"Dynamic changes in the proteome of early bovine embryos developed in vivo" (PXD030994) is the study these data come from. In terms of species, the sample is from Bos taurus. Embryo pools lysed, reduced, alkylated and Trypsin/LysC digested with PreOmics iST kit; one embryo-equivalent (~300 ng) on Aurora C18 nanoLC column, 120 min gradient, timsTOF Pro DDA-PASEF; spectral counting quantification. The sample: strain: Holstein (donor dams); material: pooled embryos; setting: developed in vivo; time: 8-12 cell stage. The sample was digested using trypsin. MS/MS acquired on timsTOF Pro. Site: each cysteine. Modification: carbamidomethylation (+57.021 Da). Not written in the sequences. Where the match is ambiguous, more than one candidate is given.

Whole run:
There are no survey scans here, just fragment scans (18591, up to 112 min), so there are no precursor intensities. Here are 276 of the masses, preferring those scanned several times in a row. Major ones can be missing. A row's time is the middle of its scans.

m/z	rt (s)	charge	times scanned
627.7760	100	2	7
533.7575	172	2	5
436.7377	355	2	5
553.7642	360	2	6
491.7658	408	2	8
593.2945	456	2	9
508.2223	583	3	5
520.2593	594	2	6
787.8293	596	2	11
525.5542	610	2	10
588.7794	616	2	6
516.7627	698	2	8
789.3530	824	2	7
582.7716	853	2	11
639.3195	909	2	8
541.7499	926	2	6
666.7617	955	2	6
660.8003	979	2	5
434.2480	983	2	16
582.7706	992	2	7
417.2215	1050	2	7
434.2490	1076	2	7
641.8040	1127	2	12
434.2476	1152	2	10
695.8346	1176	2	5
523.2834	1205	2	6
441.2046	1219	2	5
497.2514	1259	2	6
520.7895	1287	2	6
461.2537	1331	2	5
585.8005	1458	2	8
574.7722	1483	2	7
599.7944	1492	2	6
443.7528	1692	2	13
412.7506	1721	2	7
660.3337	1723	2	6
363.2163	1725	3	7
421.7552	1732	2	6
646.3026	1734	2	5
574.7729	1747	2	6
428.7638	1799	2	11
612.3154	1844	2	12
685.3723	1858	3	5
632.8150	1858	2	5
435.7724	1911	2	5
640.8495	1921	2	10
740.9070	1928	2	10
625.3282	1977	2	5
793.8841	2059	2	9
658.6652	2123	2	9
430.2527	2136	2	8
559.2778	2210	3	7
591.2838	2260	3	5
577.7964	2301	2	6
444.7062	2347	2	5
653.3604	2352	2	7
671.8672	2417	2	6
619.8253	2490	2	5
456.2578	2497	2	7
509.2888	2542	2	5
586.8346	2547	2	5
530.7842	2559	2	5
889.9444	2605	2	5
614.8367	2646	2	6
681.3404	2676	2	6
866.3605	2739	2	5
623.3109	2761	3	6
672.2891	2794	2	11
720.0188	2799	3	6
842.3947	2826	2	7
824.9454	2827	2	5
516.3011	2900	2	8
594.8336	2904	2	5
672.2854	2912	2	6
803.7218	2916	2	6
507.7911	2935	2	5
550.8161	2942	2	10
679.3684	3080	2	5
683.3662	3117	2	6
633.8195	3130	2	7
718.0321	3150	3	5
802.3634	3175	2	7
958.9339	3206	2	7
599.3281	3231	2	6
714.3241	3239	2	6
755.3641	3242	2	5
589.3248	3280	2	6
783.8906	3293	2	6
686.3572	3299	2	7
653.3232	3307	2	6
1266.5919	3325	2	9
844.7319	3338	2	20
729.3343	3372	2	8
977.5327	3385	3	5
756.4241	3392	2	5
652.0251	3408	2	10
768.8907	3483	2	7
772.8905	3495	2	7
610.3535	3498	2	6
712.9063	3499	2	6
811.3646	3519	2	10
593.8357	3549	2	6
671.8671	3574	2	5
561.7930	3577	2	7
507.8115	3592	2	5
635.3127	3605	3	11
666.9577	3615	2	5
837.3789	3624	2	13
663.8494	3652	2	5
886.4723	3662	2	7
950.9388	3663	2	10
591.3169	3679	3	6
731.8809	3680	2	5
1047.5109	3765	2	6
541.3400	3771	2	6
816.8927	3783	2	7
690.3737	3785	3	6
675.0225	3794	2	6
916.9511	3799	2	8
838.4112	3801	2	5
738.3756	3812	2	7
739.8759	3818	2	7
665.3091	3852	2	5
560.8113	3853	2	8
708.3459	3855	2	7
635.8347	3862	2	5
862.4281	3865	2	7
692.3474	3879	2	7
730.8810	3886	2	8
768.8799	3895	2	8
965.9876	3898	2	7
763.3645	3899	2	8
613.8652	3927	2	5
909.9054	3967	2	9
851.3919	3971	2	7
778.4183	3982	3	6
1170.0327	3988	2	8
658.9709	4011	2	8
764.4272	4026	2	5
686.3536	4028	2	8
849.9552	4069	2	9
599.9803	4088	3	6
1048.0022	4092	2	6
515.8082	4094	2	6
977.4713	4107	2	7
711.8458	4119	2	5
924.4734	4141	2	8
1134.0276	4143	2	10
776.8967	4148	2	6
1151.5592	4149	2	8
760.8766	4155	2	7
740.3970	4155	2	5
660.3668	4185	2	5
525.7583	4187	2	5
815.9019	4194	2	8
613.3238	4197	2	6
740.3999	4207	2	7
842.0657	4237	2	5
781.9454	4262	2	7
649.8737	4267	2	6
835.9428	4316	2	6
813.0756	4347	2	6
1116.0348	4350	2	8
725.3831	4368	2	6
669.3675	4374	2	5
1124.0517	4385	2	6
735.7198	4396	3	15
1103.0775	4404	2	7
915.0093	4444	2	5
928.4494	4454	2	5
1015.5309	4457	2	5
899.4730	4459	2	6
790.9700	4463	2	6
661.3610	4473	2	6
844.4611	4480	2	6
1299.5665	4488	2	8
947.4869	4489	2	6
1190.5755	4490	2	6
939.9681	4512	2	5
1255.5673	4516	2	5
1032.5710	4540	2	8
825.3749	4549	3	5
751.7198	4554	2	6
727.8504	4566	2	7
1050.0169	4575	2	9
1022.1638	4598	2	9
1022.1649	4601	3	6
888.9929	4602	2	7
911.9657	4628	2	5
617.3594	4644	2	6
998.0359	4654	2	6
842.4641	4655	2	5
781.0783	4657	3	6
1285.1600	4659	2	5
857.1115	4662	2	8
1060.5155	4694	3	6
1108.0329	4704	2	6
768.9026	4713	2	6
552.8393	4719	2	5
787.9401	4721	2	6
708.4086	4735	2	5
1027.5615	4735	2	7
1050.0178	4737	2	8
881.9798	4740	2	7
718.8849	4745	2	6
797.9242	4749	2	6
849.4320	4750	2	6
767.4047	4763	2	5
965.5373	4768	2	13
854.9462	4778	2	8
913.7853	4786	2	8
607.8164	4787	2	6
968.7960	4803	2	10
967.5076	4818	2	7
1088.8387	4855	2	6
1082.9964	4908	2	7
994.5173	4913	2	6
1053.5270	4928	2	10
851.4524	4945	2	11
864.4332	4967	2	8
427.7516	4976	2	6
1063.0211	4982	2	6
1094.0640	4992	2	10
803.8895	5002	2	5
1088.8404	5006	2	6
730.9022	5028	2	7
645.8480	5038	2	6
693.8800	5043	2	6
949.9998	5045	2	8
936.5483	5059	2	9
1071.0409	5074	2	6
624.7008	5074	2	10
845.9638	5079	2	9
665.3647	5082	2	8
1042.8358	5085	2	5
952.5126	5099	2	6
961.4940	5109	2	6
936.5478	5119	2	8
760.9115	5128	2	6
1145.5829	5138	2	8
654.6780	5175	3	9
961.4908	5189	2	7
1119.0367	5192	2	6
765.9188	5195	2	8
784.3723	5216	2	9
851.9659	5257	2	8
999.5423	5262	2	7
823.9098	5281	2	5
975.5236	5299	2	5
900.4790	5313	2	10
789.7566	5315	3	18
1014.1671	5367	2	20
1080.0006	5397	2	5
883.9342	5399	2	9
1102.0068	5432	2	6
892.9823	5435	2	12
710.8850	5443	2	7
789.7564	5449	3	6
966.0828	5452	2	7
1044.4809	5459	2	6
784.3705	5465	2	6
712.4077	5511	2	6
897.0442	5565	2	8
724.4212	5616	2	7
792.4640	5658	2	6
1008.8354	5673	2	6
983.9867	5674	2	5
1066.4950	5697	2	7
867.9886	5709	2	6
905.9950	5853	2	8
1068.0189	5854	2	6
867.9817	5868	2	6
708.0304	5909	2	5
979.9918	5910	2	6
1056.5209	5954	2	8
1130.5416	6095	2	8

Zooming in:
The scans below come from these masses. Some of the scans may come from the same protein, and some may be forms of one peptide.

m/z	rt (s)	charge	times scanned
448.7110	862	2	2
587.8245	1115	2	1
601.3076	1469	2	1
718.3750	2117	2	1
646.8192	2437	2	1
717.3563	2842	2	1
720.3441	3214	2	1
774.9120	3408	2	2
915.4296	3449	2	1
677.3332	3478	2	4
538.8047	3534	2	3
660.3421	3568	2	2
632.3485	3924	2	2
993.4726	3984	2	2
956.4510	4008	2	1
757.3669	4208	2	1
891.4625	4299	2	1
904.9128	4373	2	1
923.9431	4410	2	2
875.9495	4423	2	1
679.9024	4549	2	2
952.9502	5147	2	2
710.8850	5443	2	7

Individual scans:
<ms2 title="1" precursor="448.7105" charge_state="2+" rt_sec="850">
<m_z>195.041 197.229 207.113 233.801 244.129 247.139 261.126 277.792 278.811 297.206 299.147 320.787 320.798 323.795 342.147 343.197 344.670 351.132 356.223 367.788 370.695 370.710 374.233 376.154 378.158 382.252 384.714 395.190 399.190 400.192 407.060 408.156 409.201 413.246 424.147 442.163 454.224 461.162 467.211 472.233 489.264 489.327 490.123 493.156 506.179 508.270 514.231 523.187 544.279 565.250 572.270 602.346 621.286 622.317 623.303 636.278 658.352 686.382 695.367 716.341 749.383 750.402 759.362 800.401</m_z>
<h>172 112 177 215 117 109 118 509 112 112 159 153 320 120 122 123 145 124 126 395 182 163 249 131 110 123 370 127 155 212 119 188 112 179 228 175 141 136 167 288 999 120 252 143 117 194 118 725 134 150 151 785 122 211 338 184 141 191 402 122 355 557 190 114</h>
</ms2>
Matched peaks:
374.233  y3
489.264  y4
602.346  y5
749.383  y6
408.156  b3
523.187  b4
636.278  b5
244.129  y2-NH3
472.233  y4-NH3
572.270  b5-CH4SO
376.154  M(+15.99)LD internal
Likeliest peptide: M(+15.99)M(+15.99)LDLNK
Estimated confidence: confident
Source protein: Trifunctional enzyme subunit beta, mitochondrial (HADHB, O46629)

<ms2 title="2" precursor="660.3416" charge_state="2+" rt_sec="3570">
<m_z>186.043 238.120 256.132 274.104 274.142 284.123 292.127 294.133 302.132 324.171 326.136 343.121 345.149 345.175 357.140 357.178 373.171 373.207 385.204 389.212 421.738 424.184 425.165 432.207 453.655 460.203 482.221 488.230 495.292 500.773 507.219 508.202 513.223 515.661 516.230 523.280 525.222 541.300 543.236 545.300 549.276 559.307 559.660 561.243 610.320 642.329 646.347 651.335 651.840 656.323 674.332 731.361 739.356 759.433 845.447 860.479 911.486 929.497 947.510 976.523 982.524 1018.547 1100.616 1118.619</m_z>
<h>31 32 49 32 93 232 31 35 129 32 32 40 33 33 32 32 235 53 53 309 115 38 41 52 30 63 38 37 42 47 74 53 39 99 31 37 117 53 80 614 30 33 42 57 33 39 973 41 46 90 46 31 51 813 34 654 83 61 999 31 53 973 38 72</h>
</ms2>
Matched peaks:
389.212  y3
545.300  y5
646.347  y6
759.433  y7
860.479  y8
947.510  y9
1018.547  y10
559.307  y11(2+)
302.132  b3
373.171  b4
460.203  b5
561.243  b6
674.332  b7
421.738  y8-H2O(2+)
929.497  y9-H2O
500.773  y10-H2O(2+)
284.123  b3-H2O
543.236  b6-H2O
656.323  b7-H2O
274.142  a3
345.175  a4
432.207  a5
651.335  precursor-H2O(2+)
373.207  ASTI internal
651.840  precursor-H2O(2+) M+1
Likeliest peptide: DSVASTITGVVDR
Estimated confidence: confident
Source protein: Perilipin-2 (PLIN2, Q9TUM6)

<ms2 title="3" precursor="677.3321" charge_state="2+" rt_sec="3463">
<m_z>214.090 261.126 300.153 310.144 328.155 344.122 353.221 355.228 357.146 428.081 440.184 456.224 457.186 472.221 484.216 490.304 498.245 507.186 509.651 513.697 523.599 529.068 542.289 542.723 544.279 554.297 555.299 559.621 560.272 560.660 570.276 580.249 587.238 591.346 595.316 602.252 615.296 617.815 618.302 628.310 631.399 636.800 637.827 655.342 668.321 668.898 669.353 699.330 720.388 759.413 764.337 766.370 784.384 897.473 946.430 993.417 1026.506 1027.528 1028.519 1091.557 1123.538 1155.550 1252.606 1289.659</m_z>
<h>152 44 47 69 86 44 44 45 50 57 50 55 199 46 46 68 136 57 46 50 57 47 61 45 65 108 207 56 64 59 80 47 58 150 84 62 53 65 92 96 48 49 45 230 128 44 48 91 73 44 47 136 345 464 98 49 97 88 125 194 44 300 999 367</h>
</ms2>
Matched peaks:
554.297  y4
655.342  y5
784.384  y6
897.473  y7
1026.506  y8
1155.550  y9
1252.606  y10
328.155  b3
457.186  b4
570.276  b5
699.330  b6
591.346  y5-CH4SO
720.388  y6-CH4SO
766.370  y6-H2O
1091.557  y9-CH4SO
617.815  y10-H2O(2+)
618.302  y10-NH3(2+)
310.144  b3-H2O
300.153  a3
668.321  precursor-H2O(2+)
261.126  M(+15.99)L internal
Likeliest peptide: TPEELETFM(+15.99)LK
Estimated confidence: confident
Source protein: Proton-coupled zinc antiporter SLC30A9, mitochondrial (SLC30A9, F1MDV2)

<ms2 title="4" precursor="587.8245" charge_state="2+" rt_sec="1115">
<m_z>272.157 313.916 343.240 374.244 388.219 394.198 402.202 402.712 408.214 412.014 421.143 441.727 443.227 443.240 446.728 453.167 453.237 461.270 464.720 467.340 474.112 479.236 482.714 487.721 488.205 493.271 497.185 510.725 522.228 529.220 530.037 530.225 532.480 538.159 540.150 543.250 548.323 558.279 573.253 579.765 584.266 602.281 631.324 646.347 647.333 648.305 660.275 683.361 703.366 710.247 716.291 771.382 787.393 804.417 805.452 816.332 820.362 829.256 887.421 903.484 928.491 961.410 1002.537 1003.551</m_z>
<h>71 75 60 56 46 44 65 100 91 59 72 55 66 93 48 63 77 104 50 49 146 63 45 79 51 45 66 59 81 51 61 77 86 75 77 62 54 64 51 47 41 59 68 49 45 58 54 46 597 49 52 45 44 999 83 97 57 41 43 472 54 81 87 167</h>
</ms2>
Matched peaks:
461.270  y5
646.347  y7
703.366  y8
804.417  y9
402.712  y9(2+)
903.484  y10
272.157  b3
787.393  y9-NH3
394.198  y9-NH3(2+)
443.240  y10-H2O(2+)
493.271  y11-NH3(2+)
Likeliest peptide: TAVVTGANSGIGK
Estimated confidence: confident
Source protein: Uncharacterized LOC507942 (MGC152281, A0A3Q1LUA6)

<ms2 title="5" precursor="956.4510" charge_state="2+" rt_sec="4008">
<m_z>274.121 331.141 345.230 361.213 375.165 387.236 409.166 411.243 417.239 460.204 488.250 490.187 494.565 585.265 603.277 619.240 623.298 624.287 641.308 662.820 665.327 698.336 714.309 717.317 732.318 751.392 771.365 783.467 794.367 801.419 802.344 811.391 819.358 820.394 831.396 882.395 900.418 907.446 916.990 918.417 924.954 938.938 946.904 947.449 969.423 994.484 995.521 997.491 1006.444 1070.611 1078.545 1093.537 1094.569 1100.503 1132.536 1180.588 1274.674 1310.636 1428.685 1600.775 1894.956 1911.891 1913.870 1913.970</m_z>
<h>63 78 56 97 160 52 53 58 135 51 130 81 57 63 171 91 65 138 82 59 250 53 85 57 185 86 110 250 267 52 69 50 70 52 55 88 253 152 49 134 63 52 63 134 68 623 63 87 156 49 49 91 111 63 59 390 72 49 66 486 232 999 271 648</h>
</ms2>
Matched peaks:
417.239  y3
665.327  y5
794.367  y6
907.446  y7
994.484  y8
1093.537  y9
1180.588  y10
274.121  b2
375.165  b3
488.250  b4
603.277  b5
732.318  b6
819.358  b7
918.417  b8
811.391  y14-NH3(2+)
585.265  b5-H2O
714.309  b6-H2O
900.418  b8-H2O
1100.503  b10-H2O
947.449  precursor-H2O(2+)
1911.891  precursor
Likeliest peptide: LCTLDESVSLETM(+15.99)IER
Estimated confidence: confident
Source protein: NIF3-like protein 1 (NIF3L1, Q05B89)

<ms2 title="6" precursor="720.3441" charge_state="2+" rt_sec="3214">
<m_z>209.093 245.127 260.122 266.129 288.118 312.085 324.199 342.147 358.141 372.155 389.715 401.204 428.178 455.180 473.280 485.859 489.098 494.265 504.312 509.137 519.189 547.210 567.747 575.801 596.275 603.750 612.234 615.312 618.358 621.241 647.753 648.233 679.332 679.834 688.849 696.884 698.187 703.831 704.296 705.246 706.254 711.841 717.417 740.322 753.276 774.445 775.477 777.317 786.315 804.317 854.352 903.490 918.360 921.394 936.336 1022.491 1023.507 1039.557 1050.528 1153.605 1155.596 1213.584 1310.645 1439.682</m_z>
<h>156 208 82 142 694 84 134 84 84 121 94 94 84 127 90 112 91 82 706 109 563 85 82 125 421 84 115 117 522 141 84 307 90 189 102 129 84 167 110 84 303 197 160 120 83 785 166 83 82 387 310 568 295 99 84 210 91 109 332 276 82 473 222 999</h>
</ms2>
Matched peaks:
504.312  y4
618.358  y5
717.417  y6
774.445  y7
903.490  y8
1050.528  y9
1213.584  y10
1310.645  y11
209.093  b2-H2O
372.155  b3-H2O
519.189  b4-H2O
648.233  b5-H2O
705.246  b6-H2O
804.317  b7-H2O
918.360  b8-H2O
711.841  precursor-NH3(2+)
1439.682  precursor
245.127  PF internal
Likeliest peptide: EPYM(+15.99)EGVNPFIK
Estimated confidence: confident
Source protein: Ras GTPase-activating protein 1 (RASA1, P09851)

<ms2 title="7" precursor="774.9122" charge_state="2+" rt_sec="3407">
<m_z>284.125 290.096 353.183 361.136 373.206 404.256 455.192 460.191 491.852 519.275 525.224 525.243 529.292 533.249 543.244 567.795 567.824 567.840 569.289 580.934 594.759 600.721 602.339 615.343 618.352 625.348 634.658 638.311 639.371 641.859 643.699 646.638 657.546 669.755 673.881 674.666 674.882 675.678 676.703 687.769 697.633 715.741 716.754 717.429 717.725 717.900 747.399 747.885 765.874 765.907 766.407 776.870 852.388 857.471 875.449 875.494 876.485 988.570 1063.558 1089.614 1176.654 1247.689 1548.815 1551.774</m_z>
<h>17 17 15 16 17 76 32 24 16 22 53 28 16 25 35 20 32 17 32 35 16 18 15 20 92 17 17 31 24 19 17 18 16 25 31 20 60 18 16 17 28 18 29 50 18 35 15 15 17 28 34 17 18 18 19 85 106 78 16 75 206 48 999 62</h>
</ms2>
Against scan 2, this peptide measures about 229.14 Da heavier. Moved by the same mass: that scan's y3 to 618.352 (y5 here), y6 to 875.494 (y8 here), y7 to 988.570 (y9 here), y8 to 1089.614 (y10 here), y9 to 1176.654 (y11 here).
Matched peaks:
404.256  y3
519.275  y4
618.352  y5
717.429  y6
875.494  y8
988.570  y9
1089.614  y10
1176.654  y11
1247.689  y12
673.881  y13(2+)
857.471  y8-H2O
615.343  y12-H2O(2+)
284.125  b3-H2O
543.244  b6-H2O
765.907  precursor-H2O(2+)
766.407  precursor-NH3(2+)
1548.815  precursor
373.206  ASTI internal
Likeliest peptide: DSVASTITGVVDRTK
Estimated confidence: confident
Source protein: Perilipin-2 (PLIN2, Q9TUM6)

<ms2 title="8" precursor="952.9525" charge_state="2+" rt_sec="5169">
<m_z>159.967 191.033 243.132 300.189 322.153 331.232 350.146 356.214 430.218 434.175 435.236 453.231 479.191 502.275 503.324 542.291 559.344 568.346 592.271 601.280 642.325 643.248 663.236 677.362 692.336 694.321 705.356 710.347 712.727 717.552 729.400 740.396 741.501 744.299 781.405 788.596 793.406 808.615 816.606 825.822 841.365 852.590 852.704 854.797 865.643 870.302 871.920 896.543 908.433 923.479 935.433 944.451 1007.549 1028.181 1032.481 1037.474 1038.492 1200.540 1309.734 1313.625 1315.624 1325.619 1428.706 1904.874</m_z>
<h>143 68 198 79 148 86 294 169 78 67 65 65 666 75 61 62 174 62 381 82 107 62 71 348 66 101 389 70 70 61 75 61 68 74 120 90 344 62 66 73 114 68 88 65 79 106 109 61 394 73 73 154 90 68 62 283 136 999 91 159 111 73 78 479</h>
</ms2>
Matched peaks:
331.232  y3
559.344  y5
793.406  y7
908.433  y8
1037.474  y9
1200.540  y10
1313.625  y11
350.146  b2
479.191  b3
592.271  b4
705.356  b5
322.153  a2
677.362  a5
1904.874  precursor
243.132  EL internal
356.214  ELI internal
542.291  WELI internal
Likeliest peptide: YWELIYEDSM(+15.99)DLIAK
Estimated confidence: confident
Source protein: Citrate synthase, mitochondrial (CS, Q29RK1)

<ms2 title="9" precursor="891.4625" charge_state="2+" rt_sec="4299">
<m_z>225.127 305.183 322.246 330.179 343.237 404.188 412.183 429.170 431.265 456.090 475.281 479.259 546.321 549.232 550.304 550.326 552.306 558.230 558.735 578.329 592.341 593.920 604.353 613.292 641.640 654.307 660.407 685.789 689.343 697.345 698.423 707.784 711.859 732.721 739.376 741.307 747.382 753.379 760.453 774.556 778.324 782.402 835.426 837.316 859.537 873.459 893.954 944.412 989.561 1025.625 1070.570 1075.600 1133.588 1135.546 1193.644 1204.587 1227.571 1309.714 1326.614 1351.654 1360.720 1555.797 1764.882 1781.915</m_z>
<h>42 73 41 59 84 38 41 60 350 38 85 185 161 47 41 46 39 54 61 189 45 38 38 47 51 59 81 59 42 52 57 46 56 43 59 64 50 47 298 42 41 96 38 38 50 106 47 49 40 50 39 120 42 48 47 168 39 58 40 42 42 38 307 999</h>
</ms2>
Matched peaks:
305.183  y3
475.281  y5
546.321  y6
760.453  y8
859.537  y9
1075.600  y11
1309.714  y13
747.382  y15-NH3(2+)
782.402  y16-H2O(2+)
Likeliest peptide: LSANSSFSEVTLAGLASK
Estimated confidence: probable
Source protein: Supervillin (SVIL, O46385)

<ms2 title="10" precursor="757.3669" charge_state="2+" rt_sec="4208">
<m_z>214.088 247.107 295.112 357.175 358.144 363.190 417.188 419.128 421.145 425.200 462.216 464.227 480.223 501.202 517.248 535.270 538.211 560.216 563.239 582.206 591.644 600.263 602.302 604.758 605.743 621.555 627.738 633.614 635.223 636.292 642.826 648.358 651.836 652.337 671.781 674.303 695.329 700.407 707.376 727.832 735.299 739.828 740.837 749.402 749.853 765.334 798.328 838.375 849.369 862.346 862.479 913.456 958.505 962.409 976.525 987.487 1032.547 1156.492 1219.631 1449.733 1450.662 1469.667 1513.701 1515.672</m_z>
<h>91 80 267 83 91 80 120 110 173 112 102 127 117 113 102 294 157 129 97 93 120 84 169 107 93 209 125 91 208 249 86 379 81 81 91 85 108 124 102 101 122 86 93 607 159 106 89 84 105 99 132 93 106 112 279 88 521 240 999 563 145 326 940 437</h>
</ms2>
Matched peaks:
464.227  y4
535.270  y5
648.358  y6
749.402  y7
862.479  y8
976.525  y9
1219.631  y11
295.112  b2
538.211  b4
765.334  b6
958.505  y9-H2O
417.188  b3-CH4SO
635.223  b5-NH3
849.369  b7-NH3
Likeliest peptide: FM(+15.99)WGNLTLASTEK
Estimated confidence: confident
Source protein: Next to BRCA1 gene 1 protein (NBR1, A6QQS9)

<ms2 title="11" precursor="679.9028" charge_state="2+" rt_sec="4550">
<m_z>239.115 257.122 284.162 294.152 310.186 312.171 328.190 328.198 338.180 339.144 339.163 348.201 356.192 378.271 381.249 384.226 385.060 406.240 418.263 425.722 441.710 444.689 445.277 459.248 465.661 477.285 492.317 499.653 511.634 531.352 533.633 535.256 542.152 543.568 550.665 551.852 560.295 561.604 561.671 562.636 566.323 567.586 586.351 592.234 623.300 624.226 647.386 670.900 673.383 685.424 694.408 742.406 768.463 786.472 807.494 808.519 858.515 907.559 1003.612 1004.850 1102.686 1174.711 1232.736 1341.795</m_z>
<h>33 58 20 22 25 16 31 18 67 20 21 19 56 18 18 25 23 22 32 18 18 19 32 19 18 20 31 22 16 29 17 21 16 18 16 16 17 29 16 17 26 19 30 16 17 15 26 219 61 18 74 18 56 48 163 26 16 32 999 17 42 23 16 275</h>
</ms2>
Matched peaks:
418.263  y4
531.352  y5
694.408  y6
807.494  y7
1003.612  y9
1102.686  y10
551.852  y10(2+)
257.122  b3
356.192  b4
445.277  y8-NH3(2+)
239.115  b3-H2O
338.180  b4-H2O
339.163  b4-NH3
647.386  b7-H2O
328.198  a4
670.900  precursor-H2O(2+)
Likeliest peptide: QGAVPVLYLSLAK
Estimated confidence: confident
Source protein: Uncharacterized LOC507942 (MGC152281, A0A3Q1LUA6)

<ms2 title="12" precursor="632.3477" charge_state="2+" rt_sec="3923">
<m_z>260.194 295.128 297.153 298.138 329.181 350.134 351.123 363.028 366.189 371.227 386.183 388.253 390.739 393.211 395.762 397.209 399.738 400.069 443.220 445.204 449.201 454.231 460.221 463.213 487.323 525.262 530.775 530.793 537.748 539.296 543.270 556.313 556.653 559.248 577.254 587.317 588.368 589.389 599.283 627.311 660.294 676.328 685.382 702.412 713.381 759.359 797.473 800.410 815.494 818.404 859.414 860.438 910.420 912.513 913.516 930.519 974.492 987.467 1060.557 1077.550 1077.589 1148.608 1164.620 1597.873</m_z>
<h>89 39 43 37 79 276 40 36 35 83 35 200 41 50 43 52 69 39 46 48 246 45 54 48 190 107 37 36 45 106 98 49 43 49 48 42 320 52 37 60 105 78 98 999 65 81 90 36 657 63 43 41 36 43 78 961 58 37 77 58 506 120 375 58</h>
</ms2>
Matched peaks:
260.194  y2
388.253  y3
487.323  y4
588.368  y5
702.412  y6
815.494  y7
930.519  y8
1077.589  y9
539.296  y9(2+)
1164.620  y10
449.201  b4
676.328  b6
371.227  y3-NH3
685.382  y6-NH3
399.738  y7-NH3(2+)
912.513  y8-H2O
1060.557  y9-NH3
759.359  b7-H2O
859.414  b8-NH3
987.467  b9-NH3
329.181  LNT internal
350.134  SFD internal
443.220  NTVQ internal
463.213  SFDL internal
Likeliest peptide: VSFDLNTVQIK
Estimated confidence: confident
Source protein: Next to BRCA1 gene 1 protein (NBR1, A6QQS9)

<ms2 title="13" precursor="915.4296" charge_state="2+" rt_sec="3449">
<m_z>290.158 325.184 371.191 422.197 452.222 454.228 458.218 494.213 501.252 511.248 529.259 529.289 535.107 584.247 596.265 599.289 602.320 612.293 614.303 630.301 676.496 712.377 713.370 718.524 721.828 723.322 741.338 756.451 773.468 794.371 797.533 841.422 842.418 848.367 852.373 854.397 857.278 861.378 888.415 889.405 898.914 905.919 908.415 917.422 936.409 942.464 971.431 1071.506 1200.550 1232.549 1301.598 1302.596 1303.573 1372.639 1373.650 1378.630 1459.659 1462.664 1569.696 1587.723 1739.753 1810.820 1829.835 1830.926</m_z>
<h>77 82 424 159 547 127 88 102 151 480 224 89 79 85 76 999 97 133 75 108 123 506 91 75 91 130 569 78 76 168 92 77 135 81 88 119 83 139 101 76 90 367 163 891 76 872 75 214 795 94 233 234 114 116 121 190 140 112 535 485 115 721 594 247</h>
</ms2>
Matched peaks:
452.222  y3
599.289  y4
712.377  y5
841.422  y6
942.464  y7
1071.506  y8
1200.550  y9
1301.598  y10
1372.639  y11
1459.659  y12
1587.723  y13
794.371  y13(2+)
371.191  b3
458.218  b4
529.259  b5
630.301  b6
1378.630  b12
721.828  y12-NH3(2+)
1569.696  y13-H2O
511.248  b5-H2O
612.293  b6-H2O
741.338  b7-H2O
971.431  b9-H2O
1302.596  y10 M+1
1373.650  y11 M+1
Likeliest peptide: EIQSATEETELFYNR
Estimated confidence: confident
Source protein: Sideroflexin-4 (SFXN4, Q3T0M2)

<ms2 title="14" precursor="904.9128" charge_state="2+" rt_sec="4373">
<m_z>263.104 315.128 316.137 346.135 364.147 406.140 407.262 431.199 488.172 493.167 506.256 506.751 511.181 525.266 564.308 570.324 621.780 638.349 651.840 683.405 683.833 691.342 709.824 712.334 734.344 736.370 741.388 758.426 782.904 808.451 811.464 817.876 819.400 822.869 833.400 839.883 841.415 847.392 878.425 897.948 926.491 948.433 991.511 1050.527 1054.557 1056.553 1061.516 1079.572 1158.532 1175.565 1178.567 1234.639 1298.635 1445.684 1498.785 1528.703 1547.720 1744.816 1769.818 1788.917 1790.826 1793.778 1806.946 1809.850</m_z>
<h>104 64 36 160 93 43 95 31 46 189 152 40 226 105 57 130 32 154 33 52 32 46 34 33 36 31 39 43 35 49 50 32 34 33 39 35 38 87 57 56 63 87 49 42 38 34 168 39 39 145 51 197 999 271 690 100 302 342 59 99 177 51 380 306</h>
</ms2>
Matched peaks:
407.262  y3
570.324  y4
683.405  y5
811.464  y6
926.491  y7
1054.557  y8
1298.635  y10
847.392  y13(2+)
263.104  b2
364.147  b3
511.181  b4
1234.639  y10-CH4SO
1528.703  y12-H2O
346.135  b3-H2O
493.167  b4-H2O
Likeliest peptide: DFTM(+15.99)PM(+15.99)QDQLYFIK
Estimated confidence: confident
Source protein: Ovarian and testicular apolipoprotein N (ApoN, Q68RU0)

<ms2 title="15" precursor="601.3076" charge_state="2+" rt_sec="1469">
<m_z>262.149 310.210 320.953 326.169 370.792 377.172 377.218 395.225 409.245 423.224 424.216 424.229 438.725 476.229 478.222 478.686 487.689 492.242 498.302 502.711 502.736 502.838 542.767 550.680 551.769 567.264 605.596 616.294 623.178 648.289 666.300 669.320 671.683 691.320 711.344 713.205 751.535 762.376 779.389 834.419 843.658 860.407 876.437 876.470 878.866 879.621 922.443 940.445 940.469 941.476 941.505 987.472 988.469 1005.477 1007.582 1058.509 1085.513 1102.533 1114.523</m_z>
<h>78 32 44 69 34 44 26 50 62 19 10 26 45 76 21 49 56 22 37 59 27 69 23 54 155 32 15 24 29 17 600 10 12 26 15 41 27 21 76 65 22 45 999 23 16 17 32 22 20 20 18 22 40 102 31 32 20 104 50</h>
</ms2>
Matched peaks:
262.149  y2
377.172  y3
478.222  y4
666.300  y6
779.389  y7
876.437  y8
438.725  y8(2+)
1005.477  y9
1102.533  y10
551.769  y10(2+)
326.169  b3
423.224  b4
940.469  b9
648.289  y6-H2O
987.472  y9-H2O
1085.513  y10-NH3
542.767  y10-H2O(2+)
922.443  b9-H2O
395.225  a4
941.476  b9 M+1
Likeliest peptide: VPEPLTSTDSR
Estimated confidence: confident
Source protein: Metalloendopeptidase (TLL2, F1MF35)

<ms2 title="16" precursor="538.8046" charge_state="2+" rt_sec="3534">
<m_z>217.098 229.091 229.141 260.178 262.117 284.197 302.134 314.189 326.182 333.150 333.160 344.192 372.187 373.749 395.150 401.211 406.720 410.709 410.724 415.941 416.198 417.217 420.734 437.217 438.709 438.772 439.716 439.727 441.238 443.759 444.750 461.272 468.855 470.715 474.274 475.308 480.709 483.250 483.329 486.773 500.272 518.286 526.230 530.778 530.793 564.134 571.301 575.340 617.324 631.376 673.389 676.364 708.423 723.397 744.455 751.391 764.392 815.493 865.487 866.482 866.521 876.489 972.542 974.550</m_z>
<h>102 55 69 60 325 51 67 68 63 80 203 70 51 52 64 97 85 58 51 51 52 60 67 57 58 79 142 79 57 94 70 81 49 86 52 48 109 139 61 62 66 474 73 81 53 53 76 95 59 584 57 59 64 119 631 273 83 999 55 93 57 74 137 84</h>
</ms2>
Matched peaks:
461.272  y5
518.286  y6
631.376  y7
744.455  y8
815.493  y9
262.117  b2
333.160  b3
344.192  y4-H2O
500.272  y6-H2O
284.197  LLG internal
Likeliest peptide: NFALLGVGTGK
Estimated confidence: confident
Source protein: Ubiquitin-like modifier-activating enzyme 6 (UBA6, F1ME38)

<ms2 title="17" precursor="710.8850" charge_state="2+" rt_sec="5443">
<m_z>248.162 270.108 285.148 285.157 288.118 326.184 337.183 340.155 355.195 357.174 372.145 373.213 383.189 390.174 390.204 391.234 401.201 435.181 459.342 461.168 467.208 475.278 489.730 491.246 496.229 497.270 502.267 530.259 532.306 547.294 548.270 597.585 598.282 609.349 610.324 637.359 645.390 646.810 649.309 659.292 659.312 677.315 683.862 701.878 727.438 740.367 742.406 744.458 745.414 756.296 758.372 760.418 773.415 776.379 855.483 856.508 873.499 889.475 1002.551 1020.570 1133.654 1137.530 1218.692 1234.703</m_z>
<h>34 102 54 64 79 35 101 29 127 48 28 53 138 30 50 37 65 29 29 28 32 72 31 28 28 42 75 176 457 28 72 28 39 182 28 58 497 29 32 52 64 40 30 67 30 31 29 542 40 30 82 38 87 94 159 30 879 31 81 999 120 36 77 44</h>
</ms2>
Matched peaks:
248.162  y2
475.278  y4
532.306  y5
645.390  y6
744.458  y7
873.499  y8
1020.570  y9
1133.654  y10
1234.703  y11
288.118  b3
401.201  b4
548.270  b5
677.315  b6
776.379  b7
889.475  b8
727.438  y7-NH3
855.483  y8-H2O
1002.551  y9-H2O
502.267  y9-NH3(2+)
609.349  y11-NH3(2+)
637.359  y12-H2O(2+)
270.108  b3-H2O
383.189  b4-H2O
530.259  b5-H2O
659.312  b6-H2O
758.372  b7-H2O
701.878  precursor-H2O(2+)
285.157  LGN internal
390.204  LFE internal
491.246  TLFE internal
Likeliest peptide: EGTLFEVLGNLTK
Estimated confidence: confident
Source protein: KH domain containing 3 like, subcortical maternal complex member (KHDC3L, E1BPE9)

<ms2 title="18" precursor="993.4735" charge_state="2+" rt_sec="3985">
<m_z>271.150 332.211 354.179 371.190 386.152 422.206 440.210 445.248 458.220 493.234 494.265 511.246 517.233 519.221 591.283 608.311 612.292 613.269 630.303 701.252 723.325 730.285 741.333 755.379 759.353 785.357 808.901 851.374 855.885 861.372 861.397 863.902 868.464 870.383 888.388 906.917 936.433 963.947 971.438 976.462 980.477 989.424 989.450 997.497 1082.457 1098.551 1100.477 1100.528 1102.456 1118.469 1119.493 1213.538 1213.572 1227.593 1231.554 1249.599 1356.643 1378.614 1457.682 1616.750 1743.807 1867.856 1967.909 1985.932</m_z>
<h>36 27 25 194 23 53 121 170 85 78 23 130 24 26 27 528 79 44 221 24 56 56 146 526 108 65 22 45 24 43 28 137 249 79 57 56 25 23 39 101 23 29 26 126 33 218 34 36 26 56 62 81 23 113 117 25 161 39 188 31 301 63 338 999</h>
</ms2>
Relative to scan 13, the neutral mass is about 156.09 Da heavier. The peaks in common include that scan's b3, b4, b6 and b12. Moved by the same mass: that scan's y3 to 608.311 (y5 here), y4 to 755.379 (y6 here), y5 to 868.464 (y7 here), y6 to 997.497 (y8 here), y7 to 1098.551 (y9 here).
Matched peaks:
445.248  y4
608.311  y5
755.379  y6
868.464  y7
997.497  y8
1098.551  y9
1227.593  y10
1356.643  y11
1457.682  y12
1743.807  y15
371.190  b3
458.220  b4
630.303  b6
759.353  b7
888.388  b8
989.450  b9
1118.469  b10
1231.554  b11
1378.614  b12
591.283  y5-NH3
980.477  y8-NH3
863.902  y15-NH3(2+)
440.210  b4-H2O
511.246  b5-H2O
612.292  b6-H2O
613.269  b6-NH3
741.333  b7-H2O
870.383  b8-H2O
971.438  b9-H2O
1100.477  b10-H2O
1213.538  b11-H2O
1985.932  precursor
271.150  NR internal
Likeliest peptide: EIQSATEETELFYNRGV
Estimated confidence: confident
Source protein: Sideroflexin-4 (SFXN4, Q3T0M2)

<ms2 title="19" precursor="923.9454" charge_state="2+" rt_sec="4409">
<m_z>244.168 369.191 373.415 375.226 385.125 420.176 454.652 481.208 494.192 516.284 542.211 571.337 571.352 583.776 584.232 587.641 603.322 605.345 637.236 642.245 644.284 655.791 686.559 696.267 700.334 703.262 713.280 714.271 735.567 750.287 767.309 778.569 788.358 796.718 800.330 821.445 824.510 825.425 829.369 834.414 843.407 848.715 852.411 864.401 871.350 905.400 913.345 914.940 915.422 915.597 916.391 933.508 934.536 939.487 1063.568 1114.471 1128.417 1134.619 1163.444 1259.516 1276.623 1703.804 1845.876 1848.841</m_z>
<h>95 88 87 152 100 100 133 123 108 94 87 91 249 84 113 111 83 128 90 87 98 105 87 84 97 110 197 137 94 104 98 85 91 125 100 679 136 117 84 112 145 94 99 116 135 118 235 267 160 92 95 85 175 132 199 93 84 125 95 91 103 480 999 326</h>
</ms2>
Matched peaks:
375.226  y3
571.352  y5
821.445  y7
934.536  y8
1063.568  y9
1134.619  y10
584.232  b5
713.280  b6
913.345  b8
914.940  precursor-H2O(2+)
915.422  precursor-NH3(2+)
Likeliest peptide: YGSFEEAELSYPVLSR
Estimated confidence: probable
Source protein: Supervillin (SVIL, O46385)

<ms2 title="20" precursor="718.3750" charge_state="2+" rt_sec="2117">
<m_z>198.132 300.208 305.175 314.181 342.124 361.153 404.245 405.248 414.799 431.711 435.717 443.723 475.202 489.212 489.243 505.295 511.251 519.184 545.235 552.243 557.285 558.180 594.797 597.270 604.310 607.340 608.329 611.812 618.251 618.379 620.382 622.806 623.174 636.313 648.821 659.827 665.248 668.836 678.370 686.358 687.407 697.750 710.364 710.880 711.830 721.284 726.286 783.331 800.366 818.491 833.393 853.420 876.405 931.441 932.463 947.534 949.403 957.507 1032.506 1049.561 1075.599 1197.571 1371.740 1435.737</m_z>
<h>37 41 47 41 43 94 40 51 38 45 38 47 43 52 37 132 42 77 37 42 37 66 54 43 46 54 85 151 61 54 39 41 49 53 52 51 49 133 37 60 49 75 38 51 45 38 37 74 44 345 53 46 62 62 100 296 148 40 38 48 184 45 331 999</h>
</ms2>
Matched peaks:
305.175  y3
404.245  y4
505.295  y5
618.379  y6
818.491  y8
947.534  y9
1075.599  y10
611.812  y11(2+)
668.836  y13(2+)
361.153  b4
489.212  b5
618.251  b6
931.441  b9
1032.506  b10
659.827  y13-H2O(2+)
800.366  b8-H2O
1435.737  precursor
Likeliest peptide: VGGM(+15.99)QETVLTVTGK
Estimated confidence: confident
Source protein: Supervillin (SVIL, O46385)

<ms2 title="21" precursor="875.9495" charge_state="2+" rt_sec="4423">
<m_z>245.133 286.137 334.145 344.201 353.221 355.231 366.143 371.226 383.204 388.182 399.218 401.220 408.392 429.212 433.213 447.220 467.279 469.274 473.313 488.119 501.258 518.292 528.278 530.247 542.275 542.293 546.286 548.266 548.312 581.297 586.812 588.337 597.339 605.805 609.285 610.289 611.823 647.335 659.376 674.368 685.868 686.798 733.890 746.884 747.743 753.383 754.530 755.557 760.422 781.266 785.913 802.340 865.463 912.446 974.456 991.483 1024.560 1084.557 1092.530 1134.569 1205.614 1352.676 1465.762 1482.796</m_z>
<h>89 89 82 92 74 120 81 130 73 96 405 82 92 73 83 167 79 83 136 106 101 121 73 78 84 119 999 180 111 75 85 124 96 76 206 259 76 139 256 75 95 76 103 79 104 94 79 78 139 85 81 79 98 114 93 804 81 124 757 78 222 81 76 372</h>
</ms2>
Matched peaks:
609.285  y6
991.483  y9
1092.530  y10
1205.614  y11
1352.676  y12
1465.762  y13
286.137  b3
399.218  b4
546.286  b5
659.376  b6
760.422  b7
1482.796  b14
974.456  y9-NH3
528.278  b5-H2O
611.823  b11-NH3(2+)
371.226  a4
518.292  a5
383.204  PRE internal
473.313  VLFI internal
Likeliest peptide: ADVLFITPREPGSVSY
Estimated confidence: probable
Source protein: Nicastrin (NCSTN, A0A3Q1MDC6)

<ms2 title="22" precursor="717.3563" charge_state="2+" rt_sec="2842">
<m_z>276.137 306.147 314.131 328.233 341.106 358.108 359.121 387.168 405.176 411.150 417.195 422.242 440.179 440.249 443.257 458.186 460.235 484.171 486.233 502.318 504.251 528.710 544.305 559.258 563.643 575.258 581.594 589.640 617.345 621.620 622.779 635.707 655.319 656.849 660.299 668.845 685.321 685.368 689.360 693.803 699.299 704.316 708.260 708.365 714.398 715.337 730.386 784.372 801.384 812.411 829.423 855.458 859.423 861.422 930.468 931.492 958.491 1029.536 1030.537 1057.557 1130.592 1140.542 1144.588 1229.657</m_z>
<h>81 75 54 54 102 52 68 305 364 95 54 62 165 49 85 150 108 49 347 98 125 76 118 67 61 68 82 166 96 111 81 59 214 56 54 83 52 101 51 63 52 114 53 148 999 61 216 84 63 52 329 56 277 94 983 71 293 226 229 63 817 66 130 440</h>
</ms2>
Matched peaks:
502.318  y4
617.345  y5
714.398  y6
829.423  y7
930.468  y8
1029.536  y9
1130.592  y10
1229.657  y11
405.176  b4
504.251  b5
387.168  b4-H2O
440.249  b5-CH4SO
486.233  b5-H2O
1140.542  b11-H2O
276.137  a3
314.131  TDP internal
417.195  TVTD internal
1030.537  y9 M+1
Likeliest peptide: GM(+15.99)VTVTDPDLIEK
Estimated confidence: confident
Source protein: Ubiquitin-like modifier-activating enzyme 6 (UBA6, F1ME38)

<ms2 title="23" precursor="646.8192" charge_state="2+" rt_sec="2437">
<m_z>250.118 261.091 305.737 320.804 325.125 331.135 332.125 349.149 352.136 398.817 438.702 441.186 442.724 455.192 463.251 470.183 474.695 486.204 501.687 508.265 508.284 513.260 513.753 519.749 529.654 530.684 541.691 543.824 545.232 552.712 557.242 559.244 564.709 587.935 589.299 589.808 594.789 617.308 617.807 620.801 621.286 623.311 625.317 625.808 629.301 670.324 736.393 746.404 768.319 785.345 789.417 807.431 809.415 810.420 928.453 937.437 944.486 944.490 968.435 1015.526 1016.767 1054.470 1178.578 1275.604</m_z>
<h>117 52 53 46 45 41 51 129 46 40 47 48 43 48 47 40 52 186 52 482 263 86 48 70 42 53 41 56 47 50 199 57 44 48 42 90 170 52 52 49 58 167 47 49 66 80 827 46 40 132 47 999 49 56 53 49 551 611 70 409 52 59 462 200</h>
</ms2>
Matched peaks:
508.284  y4
623.311  y5
736.393  y6
807.431  y7
944.490  y8
1015.526  y9
508.265  y9(2+)
1178.578  y10
349.149  b3
486.204  b4
557.242  b5
670.324  b6
785.345  b7
789.417  y7-H2O
331.135  b3-H2O
332.125  b3-NH3
768.319  b7-NH3
937.437  b9-H2O
250.118  a2
Likeliest peptide: NYAHALDGLYR
Estimated confidence: confident
Source protein: Mitochondrial dicarboxylate carrier (SLC25A10, A0AAA9TQD3)

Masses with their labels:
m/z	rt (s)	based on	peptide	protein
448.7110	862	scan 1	M(+15.99)M(+15.99)LDLNK	HADHB
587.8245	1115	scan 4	TAVVTGANSGIGK	Uncharacterized LOC507942 (A0A3Q1LUA6)
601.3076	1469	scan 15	VPEPLTSTDSR	TLL2
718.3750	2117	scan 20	VGGM(+15.99)QETVLTVTGK	SVIL
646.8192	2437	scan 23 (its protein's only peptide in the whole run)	NYAHALDGLYR	SLC25A10 (rests on one peptide)
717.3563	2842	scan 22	GM(+15.99)VTVTDPDLIEK	UBA6
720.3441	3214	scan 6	EPYM(+15.99)EGVNPFIK	RASA1
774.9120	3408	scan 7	DSVASTITGVVDRTK	PLIN2
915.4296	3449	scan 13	EIQSATEETELFYNR	SFXN4
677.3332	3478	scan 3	TPEELETFM(+15.99)LK	SLC30A9
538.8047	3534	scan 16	NFALLGVGTGK	UBA6
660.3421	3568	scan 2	DSVASTITGVVDR	PLIN2
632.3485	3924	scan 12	VSFDLNTVQIK	NBR1
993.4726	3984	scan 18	EIQSATEETELFYNRGV	SFXN4
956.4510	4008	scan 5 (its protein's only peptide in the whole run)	LCTLDESVSLETM(+15.99)IER	NIF3L1 (rests on one peptide)
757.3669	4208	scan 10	FM(+15.99)WGNLTLASTEK	NBR1
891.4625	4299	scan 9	LSANSSFSEVTLAGLASK	SVIL
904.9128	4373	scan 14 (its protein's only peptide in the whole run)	DFTM(+15.99)PM(+15.99)QDQLYFIK	ApoN (rests on one peptide)
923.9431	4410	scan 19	YGSFEEAELSYPVLSR	SVIL
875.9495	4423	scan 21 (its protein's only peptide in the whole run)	ADVLFITPREPGSVSY	NCSTN (rests on one peptide)
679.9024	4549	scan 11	QGAVPVLYLSLAK	Uncharacterized LOC507942 (A0A3Q1LUA6)
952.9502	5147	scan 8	YWELIYEDSM(+15.99)DLIAK	CS
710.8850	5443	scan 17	EGTLFEVLGNLTK	KHDC3L

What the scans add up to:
- Scans 2 and 7: 2 peptides of Perilipin-2 (PLIN2, Q9TUM6). These scans cover residues 128-142 of its 450 residues.
- Scans 4 and 11: 2 peptides of Uncharacterized LOC507942 (MGC152281, A0A3Q1LUA6). These scans cover residues 51-63 and 272-284 of its 330 residues.
- Scans 9, 19 and 20: 3 peptides of Supervillin (SVIL, O46385). These scans cover residues 945-960, 1261-1274 and 1378-1395 of its 2194 residues.
- Scans 10 and 12: 2 peptides of Next to BRCA1 gene 1 protein (NBR1, A6QQS9). These scans cover residues 37-47 and 414-426 of its 986 residues.
- Scans 13 and 18: 2 peptides of Sideroflexin-4 (SFXN4, Q3T0M2). These scans cover residues 297-313 of its 313 residues.
- Scans 16 and 22: 2 peptides of Ubiquitin-like modifier-activating enzyme 6 (UBA6, F1ME38). These scans cover residues 469-479 and 482-494 of its 1048 residues.